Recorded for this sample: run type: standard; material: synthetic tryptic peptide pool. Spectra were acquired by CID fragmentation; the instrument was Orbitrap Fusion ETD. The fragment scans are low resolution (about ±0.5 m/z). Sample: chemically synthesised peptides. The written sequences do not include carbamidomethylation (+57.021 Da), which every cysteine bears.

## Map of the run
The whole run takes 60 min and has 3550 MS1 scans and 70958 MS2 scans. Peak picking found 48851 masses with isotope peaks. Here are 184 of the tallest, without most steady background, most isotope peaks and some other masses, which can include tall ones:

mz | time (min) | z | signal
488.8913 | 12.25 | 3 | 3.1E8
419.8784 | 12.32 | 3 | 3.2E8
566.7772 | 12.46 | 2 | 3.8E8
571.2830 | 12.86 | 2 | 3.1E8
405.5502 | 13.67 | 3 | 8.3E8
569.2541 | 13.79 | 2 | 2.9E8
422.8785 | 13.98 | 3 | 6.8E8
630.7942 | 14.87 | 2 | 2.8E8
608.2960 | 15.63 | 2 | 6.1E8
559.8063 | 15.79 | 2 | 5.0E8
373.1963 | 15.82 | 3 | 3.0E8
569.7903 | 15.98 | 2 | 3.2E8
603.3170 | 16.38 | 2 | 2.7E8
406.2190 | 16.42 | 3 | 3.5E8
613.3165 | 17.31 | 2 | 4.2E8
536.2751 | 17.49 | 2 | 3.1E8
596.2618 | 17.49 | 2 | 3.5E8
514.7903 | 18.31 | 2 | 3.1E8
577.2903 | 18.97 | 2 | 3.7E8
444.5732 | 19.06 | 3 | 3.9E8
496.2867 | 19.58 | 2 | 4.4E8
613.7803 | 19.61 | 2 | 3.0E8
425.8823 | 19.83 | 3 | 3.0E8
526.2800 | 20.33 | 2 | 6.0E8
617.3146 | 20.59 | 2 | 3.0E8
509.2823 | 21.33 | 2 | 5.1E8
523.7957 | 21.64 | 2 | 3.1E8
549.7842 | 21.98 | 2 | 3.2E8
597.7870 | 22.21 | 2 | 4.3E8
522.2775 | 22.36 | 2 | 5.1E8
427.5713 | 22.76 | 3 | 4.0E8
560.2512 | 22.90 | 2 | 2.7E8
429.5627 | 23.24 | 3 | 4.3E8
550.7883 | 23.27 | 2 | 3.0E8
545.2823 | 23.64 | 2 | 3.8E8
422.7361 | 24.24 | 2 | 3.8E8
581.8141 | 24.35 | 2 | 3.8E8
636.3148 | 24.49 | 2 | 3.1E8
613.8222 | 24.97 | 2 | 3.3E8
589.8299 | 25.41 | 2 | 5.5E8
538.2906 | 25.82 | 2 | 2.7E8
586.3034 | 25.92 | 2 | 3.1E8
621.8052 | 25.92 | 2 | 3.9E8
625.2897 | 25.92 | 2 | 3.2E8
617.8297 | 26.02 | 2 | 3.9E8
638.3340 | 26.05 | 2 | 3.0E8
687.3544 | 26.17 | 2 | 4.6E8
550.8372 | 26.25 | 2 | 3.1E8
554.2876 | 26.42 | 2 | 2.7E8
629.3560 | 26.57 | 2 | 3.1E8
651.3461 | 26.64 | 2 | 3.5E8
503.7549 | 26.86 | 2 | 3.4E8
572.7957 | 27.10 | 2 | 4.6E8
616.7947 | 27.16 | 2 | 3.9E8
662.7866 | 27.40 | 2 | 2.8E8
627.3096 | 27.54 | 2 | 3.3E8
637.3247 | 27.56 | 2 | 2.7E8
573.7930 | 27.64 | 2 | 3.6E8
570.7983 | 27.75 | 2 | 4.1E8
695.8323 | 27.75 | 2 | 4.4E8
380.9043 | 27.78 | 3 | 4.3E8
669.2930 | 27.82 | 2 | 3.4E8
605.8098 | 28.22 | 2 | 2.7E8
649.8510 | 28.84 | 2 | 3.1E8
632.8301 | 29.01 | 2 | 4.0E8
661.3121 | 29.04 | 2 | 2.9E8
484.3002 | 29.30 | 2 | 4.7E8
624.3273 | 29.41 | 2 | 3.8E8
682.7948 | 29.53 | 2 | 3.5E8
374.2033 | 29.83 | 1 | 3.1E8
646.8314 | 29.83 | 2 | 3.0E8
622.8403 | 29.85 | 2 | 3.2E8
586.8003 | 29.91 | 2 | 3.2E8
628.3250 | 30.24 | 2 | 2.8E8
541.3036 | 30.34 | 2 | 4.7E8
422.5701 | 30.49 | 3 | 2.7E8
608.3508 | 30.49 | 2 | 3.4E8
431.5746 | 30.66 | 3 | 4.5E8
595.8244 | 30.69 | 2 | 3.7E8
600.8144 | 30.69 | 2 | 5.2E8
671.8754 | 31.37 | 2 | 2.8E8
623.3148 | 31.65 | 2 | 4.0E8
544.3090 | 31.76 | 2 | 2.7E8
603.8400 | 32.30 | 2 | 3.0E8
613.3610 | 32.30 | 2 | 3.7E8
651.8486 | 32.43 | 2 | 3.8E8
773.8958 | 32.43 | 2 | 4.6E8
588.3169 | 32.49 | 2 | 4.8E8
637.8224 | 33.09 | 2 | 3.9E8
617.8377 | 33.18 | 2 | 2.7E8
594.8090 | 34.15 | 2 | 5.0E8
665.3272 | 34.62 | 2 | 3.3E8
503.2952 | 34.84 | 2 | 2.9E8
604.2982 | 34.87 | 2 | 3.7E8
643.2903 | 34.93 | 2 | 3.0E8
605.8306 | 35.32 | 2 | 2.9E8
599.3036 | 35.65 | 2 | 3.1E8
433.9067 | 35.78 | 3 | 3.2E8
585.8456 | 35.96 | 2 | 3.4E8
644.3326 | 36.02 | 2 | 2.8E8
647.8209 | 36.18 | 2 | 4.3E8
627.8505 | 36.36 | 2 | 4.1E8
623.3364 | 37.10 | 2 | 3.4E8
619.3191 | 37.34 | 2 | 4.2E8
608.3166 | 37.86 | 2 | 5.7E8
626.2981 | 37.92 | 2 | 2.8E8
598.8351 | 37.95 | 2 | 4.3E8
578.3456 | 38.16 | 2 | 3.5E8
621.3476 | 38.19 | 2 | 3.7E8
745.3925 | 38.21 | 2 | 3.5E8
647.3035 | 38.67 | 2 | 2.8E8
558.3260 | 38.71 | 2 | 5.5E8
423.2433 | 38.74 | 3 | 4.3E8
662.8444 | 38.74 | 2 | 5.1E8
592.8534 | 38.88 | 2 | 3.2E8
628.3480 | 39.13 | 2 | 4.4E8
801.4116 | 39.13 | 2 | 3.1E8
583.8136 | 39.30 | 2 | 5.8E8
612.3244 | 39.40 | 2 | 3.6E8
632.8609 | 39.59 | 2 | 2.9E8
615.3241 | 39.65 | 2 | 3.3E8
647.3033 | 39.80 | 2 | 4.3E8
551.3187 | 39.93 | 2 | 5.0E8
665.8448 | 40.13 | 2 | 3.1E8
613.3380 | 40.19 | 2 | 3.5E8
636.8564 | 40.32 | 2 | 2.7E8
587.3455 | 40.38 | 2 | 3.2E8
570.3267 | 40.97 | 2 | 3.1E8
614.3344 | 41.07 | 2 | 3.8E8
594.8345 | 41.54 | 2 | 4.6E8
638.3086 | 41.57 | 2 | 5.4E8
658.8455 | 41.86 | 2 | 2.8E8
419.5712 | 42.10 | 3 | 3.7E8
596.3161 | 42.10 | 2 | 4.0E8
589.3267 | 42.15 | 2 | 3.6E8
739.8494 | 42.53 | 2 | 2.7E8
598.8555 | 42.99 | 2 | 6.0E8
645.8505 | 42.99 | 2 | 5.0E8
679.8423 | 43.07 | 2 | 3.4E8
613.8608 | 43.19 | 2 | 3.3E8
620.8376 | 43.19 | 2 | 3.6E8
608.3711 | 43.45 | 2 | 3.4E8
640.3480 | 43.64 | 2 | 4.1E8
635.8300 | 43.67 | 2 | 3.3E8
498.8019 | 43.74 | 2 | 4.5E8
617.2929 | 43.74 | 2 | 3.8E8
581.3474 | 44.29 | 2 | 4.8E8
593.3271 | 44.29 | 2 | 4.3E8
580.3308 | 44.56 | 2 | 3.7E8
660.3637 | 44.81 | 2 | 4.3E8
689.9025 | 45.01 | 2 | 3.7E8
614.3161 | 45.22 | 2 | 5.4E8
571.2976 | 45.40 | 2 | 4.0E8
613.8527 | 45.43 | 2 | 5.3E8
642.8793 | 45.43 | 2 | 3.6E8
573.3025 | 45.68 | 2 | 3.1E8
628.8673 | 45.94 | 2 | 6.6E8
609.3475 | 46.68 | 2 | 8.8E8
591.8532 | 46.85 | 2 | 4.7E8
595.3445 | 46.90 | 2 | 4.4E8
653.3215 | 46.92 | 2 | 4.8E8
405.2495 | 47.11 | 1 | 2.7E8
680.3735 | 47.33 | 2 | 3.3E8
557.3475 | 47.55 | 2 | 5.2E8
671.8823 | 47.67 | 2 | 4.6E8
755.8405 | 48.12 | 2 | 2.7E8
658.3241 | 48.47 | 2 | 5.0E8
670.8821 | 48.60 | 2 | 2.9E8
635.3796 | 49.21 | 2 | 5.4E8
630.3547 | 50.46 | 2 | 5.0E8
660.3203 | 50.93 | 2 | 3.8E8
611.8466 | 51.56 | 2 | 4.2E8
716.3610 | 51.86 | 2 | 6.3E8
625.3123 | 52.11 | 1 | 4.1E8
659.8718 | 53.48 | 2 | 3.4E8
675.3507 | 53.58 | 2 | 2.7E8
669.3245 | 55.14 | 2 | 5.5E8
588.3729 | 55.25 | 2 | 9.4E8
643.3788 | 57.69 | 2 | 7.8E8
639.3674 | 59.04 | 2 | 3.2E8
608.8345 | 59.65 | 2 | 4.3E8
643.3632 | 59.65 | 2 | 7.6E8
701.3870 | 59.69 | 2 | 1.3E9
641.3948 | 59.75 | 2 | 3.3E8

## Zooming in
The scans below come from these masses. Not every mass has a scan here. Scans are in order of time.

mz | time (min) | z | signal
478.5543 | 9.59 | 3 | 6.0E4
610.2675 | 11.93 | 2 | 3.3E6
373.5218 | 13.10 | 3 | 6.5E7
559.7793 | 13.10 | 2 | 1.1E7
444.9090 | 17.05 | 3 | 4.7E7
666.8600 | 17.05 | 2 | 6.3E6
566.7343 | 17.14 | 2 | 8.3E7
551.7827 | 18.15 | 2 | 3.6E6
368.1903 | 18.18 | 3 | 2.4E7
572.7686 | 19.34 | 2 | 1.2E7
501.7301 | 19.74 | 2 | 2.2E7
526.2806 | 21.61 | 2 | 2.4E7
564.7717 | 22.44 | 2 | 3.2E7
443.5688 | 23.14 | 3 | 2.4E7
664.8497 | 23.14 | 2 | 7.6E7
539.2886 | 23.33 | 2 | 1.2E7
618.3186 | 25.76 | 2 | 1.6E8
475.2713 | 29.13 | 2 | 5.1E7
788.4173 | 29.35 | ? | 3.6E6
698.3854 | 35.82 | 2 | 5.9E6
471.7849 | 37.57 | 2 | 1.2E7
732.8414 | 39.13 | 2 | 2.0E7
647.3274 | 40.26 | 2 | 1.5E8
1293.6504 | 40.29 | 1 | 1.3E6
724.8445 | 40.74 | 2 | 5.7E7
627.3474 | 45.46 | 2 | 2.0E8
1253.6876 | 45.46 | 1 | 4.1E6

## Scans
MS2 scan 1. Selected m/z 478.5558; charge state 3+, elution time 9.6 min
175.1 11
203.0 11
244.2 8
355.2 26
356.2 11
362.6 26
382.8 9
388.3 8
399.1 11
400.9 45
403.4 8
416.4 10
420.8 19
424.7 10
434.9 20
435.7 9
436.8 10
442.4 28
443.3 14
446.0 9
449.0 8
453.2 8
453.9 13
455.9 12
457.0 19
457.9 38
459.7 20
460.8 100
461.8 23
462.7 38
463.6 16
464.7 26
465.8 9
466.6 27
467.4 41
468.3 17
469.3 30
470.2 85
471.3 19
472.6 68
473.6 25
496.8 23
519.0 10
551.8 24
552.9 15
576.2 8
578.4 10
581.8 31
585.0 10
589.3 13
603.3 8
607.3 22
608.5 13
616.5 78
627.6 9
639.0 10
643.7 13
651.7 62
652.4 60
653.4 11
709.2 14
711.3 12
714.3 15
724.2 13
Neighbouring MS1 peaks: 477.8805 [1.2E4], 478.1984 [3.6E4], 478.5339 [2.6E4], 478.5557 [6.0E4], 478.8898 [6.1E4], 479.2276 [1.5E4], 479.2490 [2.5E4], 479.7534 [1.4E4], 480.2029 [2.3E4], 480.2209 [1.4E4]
Assigned peaks: none made
Putative peptide: no peptide assigned

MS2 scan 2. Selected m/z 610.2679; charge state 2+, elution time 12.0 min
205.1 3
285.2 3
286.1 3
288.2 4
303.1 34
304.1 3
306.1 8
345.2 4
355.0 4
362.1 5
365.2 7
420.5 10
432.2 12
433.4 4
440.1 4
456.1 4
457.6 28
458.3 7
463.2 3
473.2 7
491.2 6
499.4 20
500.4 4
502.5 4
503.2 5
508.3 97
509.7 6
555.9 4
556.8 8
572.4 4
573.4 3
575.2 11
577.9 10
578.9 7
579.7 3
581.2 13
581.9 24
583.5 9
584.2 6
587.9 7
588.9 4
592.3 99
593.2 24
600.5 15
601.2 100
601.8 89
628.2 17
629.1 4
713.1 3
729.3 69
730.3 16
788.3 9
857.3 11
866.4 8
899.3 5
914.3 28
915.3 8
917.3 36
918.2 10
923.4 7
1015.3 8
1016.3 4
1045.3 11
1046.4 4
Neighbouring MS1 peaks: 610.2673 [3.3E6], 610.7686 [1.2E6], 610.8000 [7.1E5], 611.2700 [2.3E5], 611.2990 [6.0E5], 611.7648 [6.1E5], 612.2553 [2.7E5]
Assigned peaks: 205.1 b2, 285.2 y2-H2O, 286.1 y2-NH3, 288.2 b3-H2O, 303.1 y2, 306.1 b3, 345.2 b4-H2O, 365.2 y5 2+, 432.2 y3, 457.6 y7 2+, 463.2 a5, 473.2 b5-H2O, 491.2 b5, 508.3 y8 2+, 575.2 y4-NH3, 581.9 y9 2+, 592.3 y4, 593.2 y4 isotope, 601.2 p-H2O 2+, 628.2 b6, 629.1 b6 isotope, 729.3 y5, 730.3 y5 isotope, 788.3 b7, 857.3 y6, 899.3 b8-H2O, 914.3 y7, 915.3 y7 isotope, 917.3 b8, 918.2 b8 isotope, 1015.3 y8, 1016.3 y8 isotope, 1045.3 b9, 1046.4 b9 isotope
Putative peptide: GFTGQHCEQR
Confidence in the match: firm

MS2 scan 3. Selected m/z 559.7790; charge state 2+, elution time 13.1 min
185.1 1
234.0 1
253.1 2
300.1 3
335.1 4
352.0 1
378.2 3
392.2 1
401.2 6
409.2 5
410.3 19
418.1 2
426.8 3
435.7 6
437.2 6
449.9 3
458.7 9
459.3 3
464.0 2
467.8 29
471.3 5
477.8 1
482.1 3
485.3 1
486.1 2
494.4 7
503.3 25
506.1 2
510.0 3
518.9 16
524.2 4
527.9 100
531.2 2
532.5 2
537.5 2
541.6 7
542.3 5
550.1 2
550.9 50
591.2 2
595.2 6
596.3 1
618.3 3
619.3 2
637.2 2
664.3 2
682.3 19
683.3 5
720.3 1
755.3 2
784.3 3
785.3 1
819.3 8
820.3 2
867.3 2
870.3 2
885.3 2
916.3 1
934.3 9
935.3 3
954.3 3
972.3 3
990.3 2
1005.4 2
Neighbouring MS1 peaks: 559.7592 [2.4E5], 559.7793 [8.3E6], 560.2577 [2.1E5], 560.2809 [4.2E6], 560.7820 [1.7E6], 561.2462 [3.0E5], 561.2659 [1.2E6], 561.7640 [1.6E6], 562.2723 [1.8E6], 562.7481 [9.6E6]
Assigned peaks: 234.0 y2, 300.1 b3, 335.1 y3, 409.2 a4, 410.3 y7 2+, 437.2 b4, 458.7 y8-H2O 2+, 467.8 y8 2+, 482.1 y4, 503.3 y9 2+, 524.2 b5, 550.9 p-H2O 2+, 595.2 y5, 596.3 y5 isotope, 637.2 b6, 682.3 y6, 683.3 y6 isotope, 784.3 b7, 785.3 b7 isotope, 819.3 y7, 820.3 y7 isotope, 885.3 b8, 934.3 y8, 935.3 y8 isotope, 954.3 b9-H2O, 972.3 b9
Putative peptide: IADHSLM[Oxidation]TSK
Confidence in the match: firm

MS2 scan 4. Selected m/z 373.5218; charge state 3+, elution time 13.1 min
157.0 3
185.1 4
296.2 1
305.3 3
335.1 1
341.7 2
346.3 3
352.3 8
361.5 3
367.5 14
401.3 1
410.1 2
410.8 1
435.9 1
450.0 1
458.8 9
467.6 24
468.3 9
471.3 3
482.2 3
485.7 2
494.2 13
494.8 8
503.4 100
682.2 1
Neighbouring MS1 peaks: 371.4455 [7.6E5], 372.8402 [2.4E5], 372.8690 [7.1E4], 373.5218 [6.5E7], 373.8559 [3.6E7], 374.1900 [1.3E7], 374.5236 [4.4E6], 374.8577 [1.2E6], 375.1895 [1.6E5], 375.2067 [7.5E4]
Same neutral mass as scan 3, at another charge and at about the same time. Shared peaks include scan 3's y4, y7 2+, y8 2+ and y9 2+.
Assigned peaks: 157.0 a2, 185.1 b2, 367.5 p-H2O 3+, 410.1 y7 2+, 458.8 y8-H2O 2+, 467.6 y8 2+, 482.2 y4, 494.2 y9-H2O 2+, 503.4 y9 2+
Putative peptide: IADHSLM[Oxidation]TSK
Confidence in the match: firm

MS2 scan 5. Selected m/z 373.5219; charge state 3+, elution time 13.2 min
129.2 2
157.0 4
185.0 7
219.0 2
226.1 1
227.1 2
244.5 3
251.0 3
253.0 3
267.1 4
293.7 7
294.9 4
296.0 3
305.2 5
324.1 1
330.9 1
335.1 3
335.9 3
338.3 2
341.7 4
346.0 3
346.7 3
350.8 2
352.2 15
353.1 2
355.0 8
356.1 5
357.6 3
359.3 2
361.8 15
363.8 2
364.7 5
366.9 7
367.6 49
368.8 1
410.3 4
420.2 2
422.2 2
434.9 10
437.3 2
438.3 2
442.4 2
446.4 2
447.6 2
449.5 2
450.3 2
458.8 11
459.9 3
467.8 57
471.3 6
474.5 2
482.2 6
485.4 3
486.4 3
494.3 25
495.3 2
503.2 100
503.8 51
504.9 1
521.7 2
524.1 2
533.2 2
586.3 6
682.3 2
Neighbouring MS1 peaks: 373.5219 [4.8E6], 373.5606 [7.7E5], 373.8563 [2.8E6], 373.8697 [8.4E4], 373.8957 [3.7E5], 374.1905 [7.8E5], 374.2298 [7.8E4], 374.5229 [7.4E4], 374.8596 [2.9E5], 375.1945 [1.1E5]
Same precursor as scan 4 and at about the same time. The peaks in common include scan 4's b2, y4, y7 2+, y8 2+ and y9 2+.
Assigned peaks: 185.0 b2, 335.1 y3, 341.7 y6 2+, 367.6 p-H2O 3+, 410.3 y7 2+, 458.8 y8-H2O 2+, 467.8 y8 2+, 482.2 y4, 494.3 y9-H2O 2+, 503.2 y9 2+
Putative peptide: IADHSLM[Oxidation]TSK
Confidence in the match: firm

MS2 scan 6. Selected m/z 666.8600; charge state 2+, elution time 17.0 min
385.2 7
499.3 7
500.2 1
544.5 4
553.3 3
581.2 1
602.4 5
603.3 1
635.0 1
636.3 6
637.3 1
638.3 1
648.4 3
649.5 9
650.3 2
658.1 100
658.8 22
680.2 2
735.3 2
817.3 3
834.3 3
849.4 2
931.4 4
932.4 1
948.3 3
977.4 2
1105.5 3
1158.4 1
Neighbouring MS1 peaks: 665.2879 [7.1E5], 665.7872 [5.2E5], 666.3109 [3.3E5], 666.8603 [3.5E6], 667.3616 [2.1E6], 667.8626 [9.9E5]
Assigned peaks: 385.2 y3, 499.3 y4, 500.2 y4 isotope, 553.3 y9 2+, 581.2 b5-NH3, 636.3 y5, 637.3 y5 isotope, 658.1 p-H2O 2+, 658.8 p-NH3 2+, 680.2 b6-NH3, 817.3 b7-NH3, 834.3 b7, 849.4 y7, 931.4 b8-NH3, 932.4 b8-NH3 isotope, 948.3 b8, 1105.5 y9
Putative peptide: QVQQNVHNPIR
Confidence in the match: firm

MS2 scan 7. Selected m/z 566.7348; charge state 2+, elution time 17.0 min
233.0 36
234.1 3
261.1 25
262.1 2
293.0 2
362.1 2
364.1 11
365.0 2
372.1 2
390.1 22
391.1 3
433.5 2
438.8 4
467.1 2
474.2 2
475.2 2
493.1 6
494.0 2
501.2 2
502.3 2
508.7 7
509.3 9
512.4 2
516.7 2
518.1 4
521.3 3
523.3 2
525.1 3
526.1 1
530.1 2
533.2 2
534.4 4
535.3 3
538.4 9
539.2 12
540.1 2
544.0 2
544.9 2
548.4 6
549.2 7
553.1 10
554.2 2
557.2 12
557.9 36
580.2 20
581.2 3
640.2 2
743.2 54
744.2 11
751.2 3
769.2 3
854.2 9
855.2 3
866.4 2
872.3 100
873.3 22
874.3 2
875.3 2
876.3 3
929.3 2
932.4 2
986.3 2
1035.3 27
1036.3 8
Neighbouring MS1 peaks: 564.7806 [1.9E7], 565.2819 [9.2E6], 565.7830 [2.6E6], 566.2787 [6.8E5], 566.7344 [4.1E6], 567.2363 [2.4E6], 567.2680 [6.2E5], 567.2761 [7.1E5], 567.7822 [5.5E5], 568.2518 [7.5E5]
Assigned peaks: 233.0 a2, 261.1 b2, 364.1 y3, 365.0 y3 isotope, 390.1 b3, 391.1 b3 isotope, 493.1 y4, 494.0 y4 isotope, 509.3 y8-H2O 2+, 518.1 y8 2+, 553.1 b4, 554.2 b4 isotope, 557.9 p-H2O 2+, 580.2 y5, 581.2 y5 isotope, 640.2 b5, 743.2 y6, 744.2 y6 isotope, 751.2 b6-H2O, 769.2 b6, 854.2 y7-H2O, 872.3 y7, 873.3 y7 isotope, 986.3 b8, 1035.3 y8, 1036.3 y8 isotope
Putative peptide: PYEYSECGK
Confidence in the match: firm

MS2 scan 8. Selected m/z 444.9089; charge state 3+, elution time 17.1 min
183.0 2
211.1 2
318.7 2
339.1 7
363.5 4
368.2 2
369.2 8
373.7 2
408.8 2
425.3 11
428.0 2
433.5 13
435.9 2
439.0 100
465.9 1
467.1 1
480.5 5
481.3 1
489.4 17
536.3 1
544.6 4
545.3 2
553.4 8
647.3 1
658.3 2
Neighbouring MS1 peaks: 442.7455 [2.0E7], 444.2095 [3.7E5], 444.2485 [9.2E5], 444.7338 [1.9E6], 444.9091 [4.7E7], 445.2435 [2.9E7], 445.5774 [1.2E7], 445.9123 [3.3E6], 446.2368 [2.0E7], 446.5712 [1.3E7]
Assigned peaks: 318.7 y5 2+, 339.1 b3-NH3, 425.3 y7 2+, 439.0 p-H2O 3+, 489.4 y8 2+, 553.4 y9 2+
Putative peptide: QVQQNVHNPIR
Confidence in the match: firm

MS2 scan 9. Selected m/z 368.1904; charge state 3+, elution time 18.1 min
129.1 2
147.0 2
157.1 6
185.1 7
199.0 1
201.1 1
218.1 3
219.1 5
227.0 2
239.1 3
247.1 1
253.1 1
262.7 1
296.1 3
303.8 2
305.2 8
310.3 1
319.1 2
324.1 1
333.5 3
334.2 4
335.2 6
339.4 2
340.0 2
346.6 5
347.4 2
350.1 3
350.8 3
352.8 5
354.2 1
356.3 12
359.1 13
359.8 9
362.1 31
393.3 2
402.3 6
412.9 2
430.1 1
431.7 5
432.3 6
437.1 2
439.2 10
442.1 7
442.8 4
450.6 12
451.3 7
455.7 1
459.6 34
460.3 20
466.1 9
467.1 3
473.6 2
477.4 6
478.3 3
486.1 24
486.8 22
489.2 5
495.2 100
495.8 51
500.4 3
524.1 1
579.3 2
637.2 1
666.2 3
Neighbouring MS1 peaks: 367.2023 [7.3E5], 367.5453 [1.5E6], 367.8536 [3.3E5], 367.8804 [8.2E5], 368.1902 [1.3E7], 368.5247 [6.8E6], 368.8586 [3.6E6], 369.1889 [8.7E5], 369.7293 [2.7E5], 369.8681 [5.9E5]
Compared with scan 3, this peptide measures about 15.99 Da lighter. Shared peaks include scan 3's y3. Moved by the same mass, divided by the ion's charge: scan 3's y4 to 466.1, y6 to 666.2, y7 2+ to 402.3, y8 2+ to 459.6, y9 2+ to 495.2.
Assigned peaks: 157.1 a2, 185.1 b2, 335.2 y3, 362.1 p-H2O 3+, 402.3 y7 2+, 450.6 y8-H2O 2+, 459.6 y8 2+, 466.1 y4, 467.1 y4 isotope, 486.1 y9-H2O 2+, 495.2 y9 2+, 666.2 y6
Putative peptide: IADHSLMTSK
Confidence in the match: firm

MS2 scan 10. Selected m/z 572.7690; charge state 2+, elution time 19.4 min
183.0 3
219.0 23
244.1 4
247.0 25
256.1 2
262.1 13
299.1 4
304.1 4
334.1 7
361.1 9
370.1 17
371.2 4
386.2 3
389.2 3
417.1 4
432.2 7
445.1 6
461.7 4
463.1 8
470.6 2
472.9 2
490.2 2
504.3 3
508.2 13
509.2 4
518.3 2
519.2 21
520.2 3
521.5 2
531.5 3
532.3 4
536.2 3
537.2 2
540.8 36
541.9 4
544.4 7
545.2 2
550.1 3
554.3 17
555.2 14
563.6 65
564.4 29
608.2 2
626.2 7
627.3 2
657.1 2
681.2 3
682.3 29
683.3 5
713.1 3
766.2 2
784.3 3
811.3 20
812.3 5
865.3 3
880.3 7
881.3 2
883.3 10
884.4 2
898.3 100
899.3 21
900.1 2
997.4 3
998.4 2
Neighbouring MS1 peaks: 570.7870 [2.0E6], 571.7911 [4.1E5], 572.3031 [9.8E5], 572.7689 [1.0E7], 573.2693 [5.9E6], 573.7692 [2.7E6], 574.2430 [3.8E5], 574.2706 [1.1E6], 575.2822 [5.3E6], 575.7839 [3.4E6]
Assigned peaks: 219.0 a2, 244.1 y2-H2O, 247.0 b2, 262.1 y2, 334.1 b3, 361.1 y3, 432.2 y4, 445.1 b4-H2O, 463.1 b4, 519.2 y5, 520.2 y5 isotope, 563.6 p-H2O 2+, 608.2 b5-H2O, 626.2 b5, 627.3 b5 isotope, 682.3 y6, 683.3 y6 isotope, 713.1 b6, 766.2 b7-H2O, 784.3 b7, 811.3 y7, 812.3 y7 isotope, 865.3 b8-H2O, 880.3 y8-H2O, 883.3 b8, 884.4 b8 isotope, 898.3 y8, 899.3 y8 isotope, 997.4 y9, 998.4 y9 isotope
Putative peptide: M[Oxidation]VSEYSAVSR
Confidence in the match: firm

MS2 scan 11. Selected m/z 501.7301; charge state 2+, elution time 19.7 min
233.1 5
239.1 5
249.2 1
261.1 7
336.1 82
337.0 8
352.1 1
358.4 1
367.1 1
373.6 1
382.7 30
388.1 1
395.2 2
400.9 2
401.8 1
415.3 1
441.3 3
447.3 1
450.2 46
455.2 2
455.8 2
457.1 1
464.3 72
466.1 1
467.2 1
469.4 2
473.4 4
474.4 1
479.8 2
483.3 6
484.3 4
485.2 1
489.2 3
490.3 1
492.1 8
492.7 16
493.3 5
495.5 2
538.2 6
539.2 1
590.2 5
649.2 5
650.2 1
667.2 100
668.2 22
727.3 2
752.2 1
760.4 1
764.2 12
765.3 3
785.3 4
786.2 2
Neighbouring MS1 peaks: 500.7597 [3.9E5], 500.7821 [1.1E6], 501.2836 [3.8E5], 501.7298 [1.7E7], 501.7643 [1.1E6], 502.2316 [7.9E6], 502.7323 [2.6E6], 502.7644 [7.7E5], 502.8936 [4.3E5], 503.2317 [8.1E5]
Assigned peaks: 233.1 b2-H2O, 239.1 y2, 336.1 y3, 382.7 b7 2+, 464.3 b8 2+, 492.7 p-H2O 2+, 538.2 b5, 539.2 b5 isotope, 649.2 b6-H2O, 650.2 b6-H2O isotope, 667.2 b6, 668.2 b6 isotope, 764.2 b7, 765.3 b7 isotope
Putative peptide: IHTDAEPYG
Confidence in the match: firm

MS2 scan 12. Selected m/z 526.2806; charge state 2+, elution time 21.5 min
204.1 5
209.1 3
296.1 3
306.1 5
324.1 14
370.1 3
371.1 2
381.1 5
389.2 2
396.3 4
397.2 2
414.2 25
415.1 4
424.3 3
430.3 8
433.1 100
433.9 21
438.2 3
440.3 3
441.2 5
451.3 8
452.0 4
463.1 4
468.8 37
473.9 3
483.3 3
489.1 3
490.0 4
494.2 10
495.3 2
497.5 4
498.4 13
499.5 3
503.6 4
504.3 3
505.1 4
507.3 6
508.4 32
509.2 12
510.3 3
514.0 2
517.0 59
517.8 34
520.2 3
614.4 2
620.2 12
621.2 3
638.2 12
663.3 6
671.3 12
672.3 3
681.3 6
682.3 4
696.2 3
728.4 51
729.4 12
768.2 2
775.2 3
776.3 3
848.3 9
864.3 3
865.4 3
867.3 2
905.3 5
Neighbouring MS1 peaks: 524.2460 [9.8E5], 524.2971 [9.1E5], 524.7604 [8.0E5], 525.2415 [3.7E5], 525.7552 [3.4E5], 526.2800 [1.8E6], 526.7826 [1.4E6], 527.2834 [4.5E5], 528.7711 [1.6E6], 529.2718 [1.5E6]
Assigned peaks: 204.1 y2, 296.1 a3, 306.1 b3-H2O, 324.1 b3, 381.1 b4, 396.3 y4-H2O, 414.2 y4, 415.1 y4 isotope, 433.1 y9 2+, 438.2 b5, 468.8 y10 2+, 517.0 p-H2O 2+, 614.4 y6, 620.2 b7-H2O, 621.2 b7-H2O isotope, 638.2 b7, 671.3 y7, 672.3 y7 isotope, 728.4 y8, 729.4 y8 isotope, 848.3 b9, 905.3 b10
Putative peptide: DAHGGSIPLGK
Confidence in the match: firm

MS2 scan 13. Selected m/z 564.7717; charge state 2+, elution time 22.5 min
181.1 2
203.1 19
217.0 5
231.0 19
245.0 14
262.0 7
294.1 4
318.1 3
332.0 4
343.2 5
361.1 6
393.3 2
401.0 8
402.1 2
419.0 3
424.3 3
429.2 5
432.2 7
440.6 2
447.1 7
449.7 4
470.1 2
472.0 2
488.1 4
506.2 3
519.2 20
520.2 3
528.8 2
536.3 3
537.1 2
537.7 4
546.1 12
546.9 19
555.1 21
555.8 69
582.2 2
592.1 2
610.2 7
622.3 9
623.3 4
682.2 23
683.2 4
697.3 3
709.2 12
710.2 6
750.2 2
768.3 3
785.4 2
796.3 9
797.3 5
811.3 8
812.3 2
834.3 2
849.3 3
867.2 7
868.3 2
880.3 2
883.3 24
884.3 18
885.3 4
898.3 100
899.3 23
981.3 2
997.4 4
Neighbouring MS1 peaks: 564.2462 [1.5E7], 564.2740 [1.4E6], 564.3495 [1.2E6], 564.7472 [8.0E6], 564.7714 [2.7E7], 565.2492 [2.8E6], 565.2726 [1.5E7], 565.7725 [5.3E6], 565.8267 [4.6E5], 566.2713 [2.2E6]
Compared with scan 10, this peptide measures about 15.99 Da lighter. The peaks in common include that scan's y2, y3, y4, y5, y6, y7, y8 and y9. Moved by the same mass: that scan's b2 to 231.0, b3 to 318.1, b4 to 447.1, b5 to 610.2, b6 to 697.3.
Assigned peaks: 203.1 a2, 231.0 b2, 245.0 y2-NH3, 262.0 y2, 318.1 b3, 343.2 y3-H2O, 361.1 y3, 419.0 a4, 429.2 b4-H2O, 432.2 y4, 447.1 b4, 449.7 y8 2+, 519.2 y5, 520.2 y5 isotope, 555.8 p-H2O 2+, 592.1 b5-H2O, 610.2 b5, 682.2 y6, 683.2 y6 isotope, 697.3 b6, 750.2 b7-H2O, 768.3 b7, 811.3 y7, 812.3 y7 isotope, 849.3 b8-H2O, 867.2 b8, 868.3 b8 isotope, 880.3 y8-H2O, 898.3 y8, 899.3 y8 isotope, 997.4 y9
Putative peptide: MVSEYSAVSR
Confidence in the match: firm

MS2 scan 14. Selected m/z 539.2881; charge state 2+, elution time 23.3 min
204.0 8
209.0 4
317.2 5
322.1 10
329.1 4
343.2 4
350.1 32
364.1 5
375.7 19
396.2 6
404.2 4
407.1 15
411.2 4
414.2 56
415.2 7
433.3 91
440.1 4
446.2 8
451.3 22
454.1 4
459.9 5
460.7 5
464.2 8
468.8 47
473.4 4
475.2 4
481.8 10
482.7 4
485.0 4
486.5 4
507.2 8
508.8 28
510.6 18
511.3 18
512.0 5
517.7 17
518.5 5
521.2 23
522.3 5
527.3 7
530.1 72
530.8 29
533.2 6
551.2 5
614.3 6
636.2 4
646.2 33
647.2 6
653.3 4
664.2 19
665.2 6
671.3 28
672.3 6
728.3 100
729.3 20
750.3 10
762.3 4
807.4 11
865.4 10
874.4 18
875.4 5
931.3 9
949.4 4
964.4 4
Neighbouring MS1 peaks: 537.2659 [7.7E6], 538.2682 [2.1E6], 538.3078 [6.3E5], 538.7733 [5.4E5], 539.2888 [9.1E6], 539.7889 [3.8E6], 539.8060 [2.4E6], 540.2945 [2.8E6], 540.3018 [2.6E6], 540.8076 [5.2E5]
Relative to scan 12, this peptide measures about 26.01 Da heavier. The peaks in common include scan 12's y2, y4, y6, y7, y8, y9 2+ and y10 2+. Shifted by that mass: scan 12's b3 to 350.1, b4 to 407.1, b5 to 464.2, b7 to 664.2, b9 to 874.4.
Assigned peaks: 204.0 y2, 317.2 y3, 322.1 a3, 350.1 b3, 396.2 y4-H2O, 407.1 b4, 414.2 y4, 415.2 y4 isotope, 433.3 y9 2+, 464.2 b5, 468.8 y10 2+, 527.3 y5, 530.1 p-H2O 2+, 533.2 b6-H2O, 551.2 b6, 614.3 y6, 636.2 a7, 646.2 b7-H2O, 647.2 b7-H2O isotope, 653.3 y7-H2O, 664.2 b7, 665.2 b7 isotope, 671.3 y7, 672.3 y7 isotope, 728.3 y8, 729.3 y8 isotope, 865.4 y9, 874.4 b9, 875.4 b9 isotope, 931.3 b10
Putative peptide: [Delta:H(2)C(2)]-DAHGGSIPLGK
Confidence in the match: good

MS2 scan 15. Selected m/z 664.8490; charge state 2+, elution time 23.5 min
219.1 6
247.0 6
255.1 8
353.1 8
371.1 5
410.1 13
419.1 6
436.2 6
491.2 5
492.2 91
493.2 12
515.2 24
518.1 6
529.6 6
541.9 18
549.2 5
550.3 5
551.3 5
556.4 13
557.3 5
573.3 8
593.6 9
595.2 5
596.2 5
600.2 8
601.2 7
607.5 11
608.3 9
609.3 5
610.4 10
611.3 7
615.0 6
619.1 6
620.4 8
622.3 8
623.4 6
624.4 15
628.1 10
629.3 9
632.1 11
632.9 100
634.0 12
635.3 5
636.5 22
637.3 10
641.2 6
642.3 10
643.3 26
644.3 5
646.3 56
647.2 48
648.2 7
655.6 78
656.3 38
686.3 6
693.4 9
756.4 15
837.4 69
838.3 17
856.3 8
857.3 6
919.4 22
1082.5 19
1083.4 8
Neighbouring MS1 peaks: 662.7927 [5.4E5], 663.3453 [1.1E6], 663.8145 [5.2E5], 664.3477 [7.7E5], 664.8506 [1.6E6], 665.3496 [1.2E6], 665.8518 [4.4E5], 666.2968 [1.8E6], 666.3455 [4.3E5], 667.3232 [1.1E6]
Assigned peaks: 219.1 b2, 492.2 y4, 493.2 y4 isotope, 573.3 b5, 655.6 p-H2O 2+, 756.4 y6, 837.4 b7, 838.3 b7 isotope, 919.4 b8-NH3
Putative peptide: FAQPEYTVFVK
Confidence in the match: good

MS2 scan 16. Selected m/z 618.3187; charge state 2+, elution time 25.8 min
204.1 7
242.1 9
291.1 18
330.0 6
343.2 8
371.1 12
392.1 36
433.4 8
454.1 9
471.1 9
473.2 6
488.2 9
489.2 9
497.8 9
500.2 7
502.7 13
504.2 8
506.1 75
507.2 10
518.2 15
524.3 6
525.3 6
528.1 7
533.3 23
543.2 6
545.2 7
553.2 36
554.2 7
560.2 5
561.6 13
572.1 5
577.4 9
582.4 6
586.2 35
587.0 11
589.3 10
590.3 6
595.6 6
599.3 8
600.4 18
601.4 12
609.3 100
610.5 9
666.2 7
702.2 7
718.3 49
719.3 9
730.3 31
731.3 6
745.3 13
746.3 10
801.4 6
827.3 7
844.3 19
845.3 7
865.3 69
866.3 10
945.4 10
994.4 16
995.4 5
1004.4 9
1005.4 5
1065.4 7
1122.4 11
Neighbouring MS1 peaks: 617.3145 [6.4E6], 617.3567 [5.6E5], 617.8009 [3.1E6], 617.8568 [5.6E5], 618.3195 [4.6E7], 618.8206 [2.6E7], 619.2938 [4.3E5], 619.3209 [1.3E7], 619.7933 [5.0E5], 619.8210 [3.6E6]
Assigned peaks: 204.1 y2, 242.1 b3, 291.1 y3, 343.2 a4, 371.1 b4, 392.1 y4, 488.2 y5-H2O, 489.2 y5-NH3, 497.8 y9 2+, 500.2 b5-H2O, 506.1 y5, 507.2 y5 isotope, 518.2 b5, 533.3 y10 2+, 599.3 b6-H2O, 609.3 p-H2O 2+, 702.2 a7, 718.3 y7, 719.3 y7 isotope, 730.3 b7, 731.3 b7 isotope, 827.3 b8-NH3, 844.3 b8, 845.3 b8 isotope, 865.3 y8, 866.3 y8 isotope, 945.4 b9, 994.4 y9, 995.4 y9 isotope, 1004.4 a10, 1065.4 y10, 1122.4 y11
Putative peptide: LGAEM[Oxidation]VINTSGK
Confidence in the match: firm

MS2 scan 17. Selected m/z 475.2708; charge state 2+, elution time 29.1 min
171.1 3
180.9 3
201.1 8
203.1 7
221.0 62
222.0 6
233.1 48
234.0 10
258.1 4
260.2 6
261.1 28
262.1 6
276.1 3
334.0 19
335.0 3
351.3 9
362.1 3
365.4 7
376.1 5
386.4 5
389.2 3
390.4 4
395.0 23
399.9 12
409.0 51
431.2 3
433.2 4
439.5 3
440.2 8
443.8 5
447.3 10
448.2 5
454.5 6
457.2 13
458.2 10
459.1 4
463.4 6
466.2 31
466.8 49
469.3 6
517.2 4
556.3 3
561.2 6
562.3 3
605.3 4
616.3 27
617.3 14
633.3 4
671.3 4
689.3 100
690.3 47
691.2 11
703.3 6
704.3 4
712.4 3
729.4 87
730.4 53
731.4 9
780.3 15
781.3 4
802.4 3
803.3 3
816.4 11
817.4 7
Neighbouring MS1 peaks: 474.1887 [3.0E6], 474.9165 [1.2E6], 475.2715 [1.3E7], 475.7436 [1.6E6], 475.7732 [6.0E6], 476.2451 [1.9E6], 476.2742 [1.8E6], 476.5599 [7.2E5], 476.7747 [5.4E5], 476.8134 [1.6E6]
Assigned peaks: 203.1 y2-H2O, 221.0 y2, 233.1 a2, 261.1 b2, 334.0 y3, 389.2 b3, 409.0 b7 2+, 433.2 y4, 466.2 p-H2O 2+, 517.2 b4, 561.2 y5, 562.3 y5 isotope, 616.3 b5, 617.3 b5 isotope, 671.3 y6-H2O, 689.3 y6, 690.3 y6 isotope, 712.4 b6-NH3, 729.4 b6, 730.4 b6 isotope, 802.4 y7, 816.4 b7
Putative peptide: FIKQVLSD
Confidence in the match: firm

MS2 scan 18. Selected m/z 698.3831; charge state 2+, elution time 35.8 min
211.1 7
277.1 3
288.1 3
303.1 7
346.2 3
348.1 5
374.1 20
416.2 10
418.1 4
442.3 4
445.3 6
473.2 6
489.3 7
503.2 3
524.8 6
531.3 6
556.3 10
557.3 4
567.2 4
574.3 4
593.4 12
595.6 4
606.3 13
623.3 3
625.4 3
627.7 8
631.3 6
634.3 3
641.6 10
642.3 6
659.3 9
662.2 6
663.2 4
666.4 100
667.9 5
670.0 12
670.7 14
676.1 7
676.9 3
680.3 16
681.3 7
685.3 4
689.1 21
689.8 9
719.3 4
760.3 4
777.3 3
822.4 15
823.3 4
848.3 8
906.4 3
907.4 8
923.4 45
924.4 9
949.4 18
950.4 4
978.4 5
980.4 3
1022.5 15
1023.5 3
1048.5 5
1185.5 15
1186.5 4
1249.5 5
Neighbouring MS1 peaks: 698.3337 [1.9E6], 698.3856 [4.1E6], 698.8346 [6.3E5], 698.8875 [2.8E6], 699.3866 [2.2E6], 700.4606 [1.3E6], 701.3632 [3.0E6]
Assigned peaks: 211.1 b2, 303.1 y2, 346.2 a3, 374.1 b3, 416.2 y3, 445.3 a4, 473.2 b4, 531.3 y4, 556.3 b5-H2O, 557.3 b5-H2O isotope, 574.3 b5, 593.4 y9 2+, 642.3 y5-NH3, 659.3 y5, 719.3 b6-H2O, 822.4 y6, 823.3 y6 isotope, 848.3 b7-NH3, 906.4 y7-NH3, 923.4 y7, 924.4 y7 isotope, 980.4 b8, 1022.5 y8, 1023.5 y8 isotope, 1185.5 y9, 1186.5 y9 isotope, 1249.5 b10
Putative peptide: [Delta:H(2)C(2)]-LAYVTYQDIRK
Confidence in the match: fair

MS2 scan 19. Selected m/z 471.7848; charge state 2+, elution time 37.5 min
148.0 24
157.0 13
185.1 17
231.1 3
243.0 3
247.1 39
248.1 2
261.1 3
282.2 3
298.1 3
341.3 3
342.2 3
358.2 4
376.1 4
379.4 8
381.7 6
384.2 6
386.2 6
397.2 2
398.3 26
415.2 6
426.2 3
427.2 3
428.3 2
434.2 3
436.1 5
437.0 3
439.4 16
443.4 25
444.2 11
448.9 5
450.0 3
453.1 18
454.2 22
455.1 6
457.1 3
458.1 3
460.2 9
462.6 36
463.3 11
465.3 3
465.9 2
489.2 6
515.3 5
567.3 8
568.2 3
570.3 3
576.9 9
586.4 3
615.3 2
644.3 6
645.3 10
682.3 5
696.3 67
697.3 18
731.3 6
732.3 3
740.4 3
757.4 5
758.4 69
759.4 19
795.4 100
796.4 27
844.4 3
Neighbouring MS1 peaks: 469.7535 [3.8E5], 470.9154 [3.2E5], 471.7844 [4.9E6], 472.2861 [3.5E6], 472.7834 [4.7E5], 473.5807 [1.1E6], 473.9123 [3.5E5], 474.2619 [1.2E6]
Assigned peaks: 148.0 y1, 157.0 a2, 185.1 b2, 247.1 y2, 298.1 b3, 358.2 y3-H2O, 376.1 y3, 398.3 b7 2+, 426.2 a4, 454.2 b4, 455.1 b4 isotope, 462.6 p-H2O 2+, 489.2 y4, 567.3 b5, 568.2 b5 isotope, 645.3 y5, 696.3 b6, 697.3 b6 isotope, 740.4 y6-H2O, 758.4 y6, 759.4 y6 isotope, 795.4 b7, 796.4 b7 isotope
Putative peptide: AILRIEVE
Confidence in the match: firm

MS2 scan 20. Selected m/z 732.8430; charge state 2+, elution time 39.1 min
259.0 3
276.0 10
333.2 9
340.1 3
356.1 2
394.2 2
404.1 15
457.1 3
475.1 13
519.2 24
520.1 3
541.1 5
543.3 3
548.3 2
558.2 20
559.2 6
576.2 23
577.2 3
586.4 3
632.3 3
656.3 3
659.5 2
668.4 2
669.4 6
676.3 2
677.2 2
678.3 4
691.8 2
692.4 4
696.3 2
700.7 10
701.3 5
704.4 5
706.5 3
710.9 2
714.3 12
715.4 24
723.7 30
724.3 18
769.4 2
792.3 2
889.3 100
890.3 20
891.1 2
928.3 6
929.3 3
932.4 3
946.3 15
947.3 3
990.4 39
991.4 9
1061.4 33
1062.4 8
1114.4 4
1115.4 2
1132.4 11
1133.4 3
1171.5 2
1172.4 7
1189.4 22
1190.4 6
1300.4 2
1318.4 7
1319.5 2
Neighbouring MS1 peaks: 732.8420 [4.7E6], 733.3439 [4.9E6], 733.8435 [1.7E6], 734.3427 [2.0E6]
Assigned peaks: 259.0 b2-NH3, 276.0 b2, 333.2 y2, 404.1 b3, 457.1 b4-H2O, 475.1 b4, 519.2 y3, 520.1 y3 isotope, 558.2 b5-H2O, 576.2 b5, 577.2 b5 isotope, 632.3 y4, 656.3 b6-NH3, 723.7 p-H2O 2+, 792.3 y5, 889.3 y6, 890.3 y6 isotope, 928.3 b8-H2O, 946.3 b8, 947.3 b8 isotope, 990.4 y7, 991.4 y7 isotope, 1061.4 y8, 1062.4 y8 isotope, 1114.4 b9-H2O, 1132.4 b9, 1133.4 b9 isotope, 1171.5 y9-H2O, 1172.4 y9-NH3, 1189.4 y9, 1190.4 y9 isotope, 1318.4 b10, 1319.5 b10 isotope
Putative peptide: M[Oxidation]QQATPCIWWK
Confidence in the match: firm

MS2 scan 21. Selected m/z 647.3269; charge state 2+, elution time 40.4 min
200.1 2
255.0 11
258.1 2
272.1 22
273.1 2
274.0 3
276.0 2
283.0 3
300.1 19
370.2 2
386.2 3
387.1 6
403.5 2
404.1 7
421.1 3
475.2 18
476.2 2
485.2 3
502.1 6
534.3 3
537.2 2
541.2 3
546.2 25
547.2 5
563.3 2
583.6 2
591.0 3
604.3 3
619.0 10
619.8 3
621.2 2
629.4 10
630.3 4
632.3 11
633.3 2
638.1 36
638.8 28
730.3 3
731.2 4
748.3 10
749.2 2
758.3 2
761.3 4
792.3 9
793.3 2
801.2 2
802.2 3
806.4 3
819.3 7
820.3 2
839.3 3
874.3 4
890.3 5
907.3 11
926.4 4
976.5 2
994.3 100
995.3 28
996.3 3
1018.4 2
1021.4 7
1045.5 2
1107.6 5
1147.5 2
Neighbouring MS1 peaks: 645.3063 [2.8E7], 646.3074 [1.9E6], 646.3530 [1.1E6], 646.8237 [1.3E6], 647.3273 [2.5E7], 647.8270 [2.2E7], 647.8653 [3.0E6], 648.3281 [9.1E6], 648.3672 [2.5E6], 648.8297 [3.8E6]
Assigned peaks: 258.1 y2-H2O, 272.1 a2, 276.0 y2, 300.1 b2, 386.2 y3-H2O, 404.1 y3, 475.2 y4, 476.2 y4 isotope, 502.1 b4, 546.2 y5, 547.2 y5 isotope, 638.1 p-H2O 2+, 730.3 b6-H2O, 748.3 b6, 749.2 b6 isotope, 792.3 y7, 793.3 y7 isotope, 801.2 b7-H2O, 819.3 b7, 820.3 b7 isotope, 907.3 y8, 976.5 y9-H2O, 994.3 y9, 995.3 y9 isotope, 1018.4 b9, 1107.6 y10, 1147.5 b10
Putative peptide: WLSDFVAAQEK
Confidence in the match: firm

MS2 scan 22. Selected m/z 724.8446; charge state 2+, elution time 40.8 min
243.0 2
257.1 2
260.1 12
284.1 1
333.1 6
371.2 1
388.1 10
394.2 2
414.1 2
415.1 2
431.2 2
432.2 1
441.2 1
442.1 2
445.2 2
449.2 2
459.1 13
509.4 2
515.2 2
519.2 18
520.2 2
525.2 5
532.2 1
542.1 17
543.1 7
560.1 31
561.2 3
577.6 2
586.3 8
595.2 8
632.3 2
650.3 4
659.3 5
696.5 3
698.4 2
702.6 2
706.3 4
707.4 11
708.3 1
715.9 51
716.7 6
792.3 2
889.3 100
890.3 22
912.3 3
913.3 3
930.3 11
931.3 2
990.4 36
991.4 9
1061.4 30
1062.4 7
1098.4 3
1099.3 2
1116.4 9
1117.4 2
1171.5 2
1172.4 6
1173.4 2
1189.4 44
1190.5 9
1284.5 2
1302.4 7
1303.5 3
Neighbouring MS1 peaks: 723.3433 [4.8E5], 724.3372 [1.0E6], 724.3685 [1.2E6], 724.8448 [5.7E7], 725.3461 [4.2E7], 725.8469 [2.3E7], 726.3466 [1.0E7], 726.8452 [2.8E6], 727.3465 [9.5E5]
Compared with scan 20, this peptide measures about 16.00 Da lighter. Recurring here: that scan's y2, y3, y4, y6, y7, y8 and y9. Shifted by that mass: that scan's b2 to 260.1, b3 to 388.1, b4 to 459.1, b5 to 560.1, b8 to 930.3.
Assigned peaks: 243.0 b2-NH3, 260.1 b2, 333.1 y2, 388.1 b3, 442.1 b4-NH3, 445.2 y6 2+, 459.1 b4, 519.2 y3, 520.2 y3 isotope, 542.1 b5-H2O, 560.1 b5, 561.2 b5 isotope, 586.3 y9-H2O 2+, 595.2 y9 2+, 632.3 y4, 650.3 y10-H2O 2+, 659.3 y10 2+, 715.9 p-H2O 2+, 889.3 y6, 890.3 y6 isotope, 912.3 b8-H2O, 930.3 b8, 931.3 b8 isotope, 990.4 y7, 991.4 y7 isotope, 1061.4 y8, 1062.4 y8 isotope, 1098.4 b9-H2O, 1116.4 b9, 1117.4 b9 isotope, 1171.5 y9-H2O, 1172.4 y9-NH3, 1173.4 y9-NH3 isotope, 1189.4 y9, 1190.5 y9 isotope, 1284.5 b10-H2O, 1302.4 b10, 1303.5 b10 isotope
Putative peptide: MQQATPCIWWK
Confidence in the match: firm

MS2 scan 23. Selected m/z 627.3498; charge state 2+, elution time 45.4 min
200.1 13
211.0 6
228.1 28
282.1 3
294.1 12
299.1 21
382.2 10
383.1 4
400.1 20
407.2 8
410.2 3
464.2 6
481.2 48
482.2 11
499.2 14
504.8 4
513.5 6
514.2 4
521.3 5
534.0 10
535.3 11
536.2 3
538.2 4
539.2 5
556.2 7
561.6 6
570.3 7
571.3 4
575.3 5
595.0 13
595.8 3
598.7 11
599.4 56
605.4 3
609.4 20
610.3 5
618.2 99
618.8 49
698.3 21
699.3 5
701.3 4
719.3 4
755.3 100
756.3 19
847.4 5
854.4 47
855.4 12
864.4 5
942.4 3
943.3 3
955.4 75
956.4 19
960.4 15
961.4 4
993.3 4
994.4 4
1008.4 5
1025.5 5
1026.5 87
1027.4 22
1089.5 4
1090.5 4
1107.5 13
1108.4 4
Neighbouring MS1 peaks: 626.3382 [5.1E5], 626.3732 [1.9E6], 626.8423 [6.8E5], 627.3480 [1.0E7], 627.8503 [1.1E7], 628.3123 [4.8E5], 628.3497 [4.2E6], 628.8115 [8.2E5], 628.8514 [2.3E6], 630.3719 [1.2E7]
Assigned peaks: 200.1 a2, 211.0 b2-NH3, 228.1 b2, 282.1 b3-NH3, 294.1 y2, 299.1 b3, 382.2 b4-H2O, 400.1 b4, 407.2 y3, 481.2 b5-H2O, 499.2 b5, 535.3 y4, 536.2 y4 isotope, 538.2 b6-H2O, 539.2 b6-NH3, 556.2 b6, 570.3 y10 2+, 618.2 p-H2O 2+, 698.3 y5, 699.3 y5 isotope, 701.3 b7-H2O, 719.3 b7, 755.3 y6, 756.3 y6 isotope, 847.4 b8, 854.4 y7, 855.4 y7 isotope, 942.4 b9-H2O, 943.3 b9-NH3, 955.4 y8, 956.4 y8 isotope, 960.4 b9, 961.4 b9 isotope, 1008.4 y9-H2O, 1026.5 y9, 1027.4 y9 isotope, 1089.5 b10-H2O, 1107.5 b10, 1108.4 b10 isotope
Putative peptide: NLATVGYQLFK
Confidence in the match: firm

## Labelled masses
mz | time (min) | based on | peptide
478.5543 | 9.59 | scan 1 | unknown
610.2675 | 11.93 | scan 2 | GFTGQHCEQR
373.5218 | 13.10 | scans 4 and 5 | IADHSLM[Oxidation]TSK
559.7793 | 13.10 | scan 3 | IADHSLM[Oxidation]TSK
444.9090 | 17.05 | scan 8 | QVQQNVHNPIR
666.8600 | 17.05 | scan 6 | QVQQNVHNPIR
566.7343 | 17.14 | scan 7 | PYEYSECGK
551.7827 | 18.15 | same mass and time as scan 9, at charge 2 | IADHSLMTSK
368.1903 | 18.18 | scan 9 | IADHSLMTSK
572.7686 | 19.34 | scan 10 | M[Oxidation]VSEYSAVSR
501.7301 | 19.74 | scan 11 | IHTDAEPYG
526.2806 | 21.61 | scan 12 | DAHGGSIPLGK
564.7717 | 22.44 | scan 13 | MVSEYSAVSR
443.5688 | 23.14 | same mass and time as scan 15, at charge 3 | FAQPEYTVFVK
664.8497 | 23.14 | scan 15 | FAQPEYTVFVK
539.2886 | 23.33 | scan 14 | [Delta:H(2)C(2)]-DAHGGSIPLGK
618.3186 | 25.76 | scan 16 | LGAEM[Oxidation]VINTSGK
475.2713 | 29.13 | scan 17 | FIKQVLSD
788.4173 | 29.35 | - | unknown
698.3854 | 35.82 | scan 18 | [Delta:H(2)C(2)]-LAYVTYQDIRK (uncertain)
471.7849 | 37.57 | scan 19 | AILRIEVE
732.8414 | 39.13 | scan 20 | M[Oxidation]QQATPCIWWK
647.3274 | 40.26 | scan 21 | WLSDFVAAQEK
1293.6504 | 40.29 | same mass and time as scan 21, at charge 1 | WLSDFVAAQEK
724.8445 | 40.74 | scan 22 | MQQATPCIWWK
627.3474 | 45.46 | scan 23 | NLATVGYQLFK
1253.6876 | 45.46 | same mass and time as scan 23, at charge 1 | NLATVGYQLFK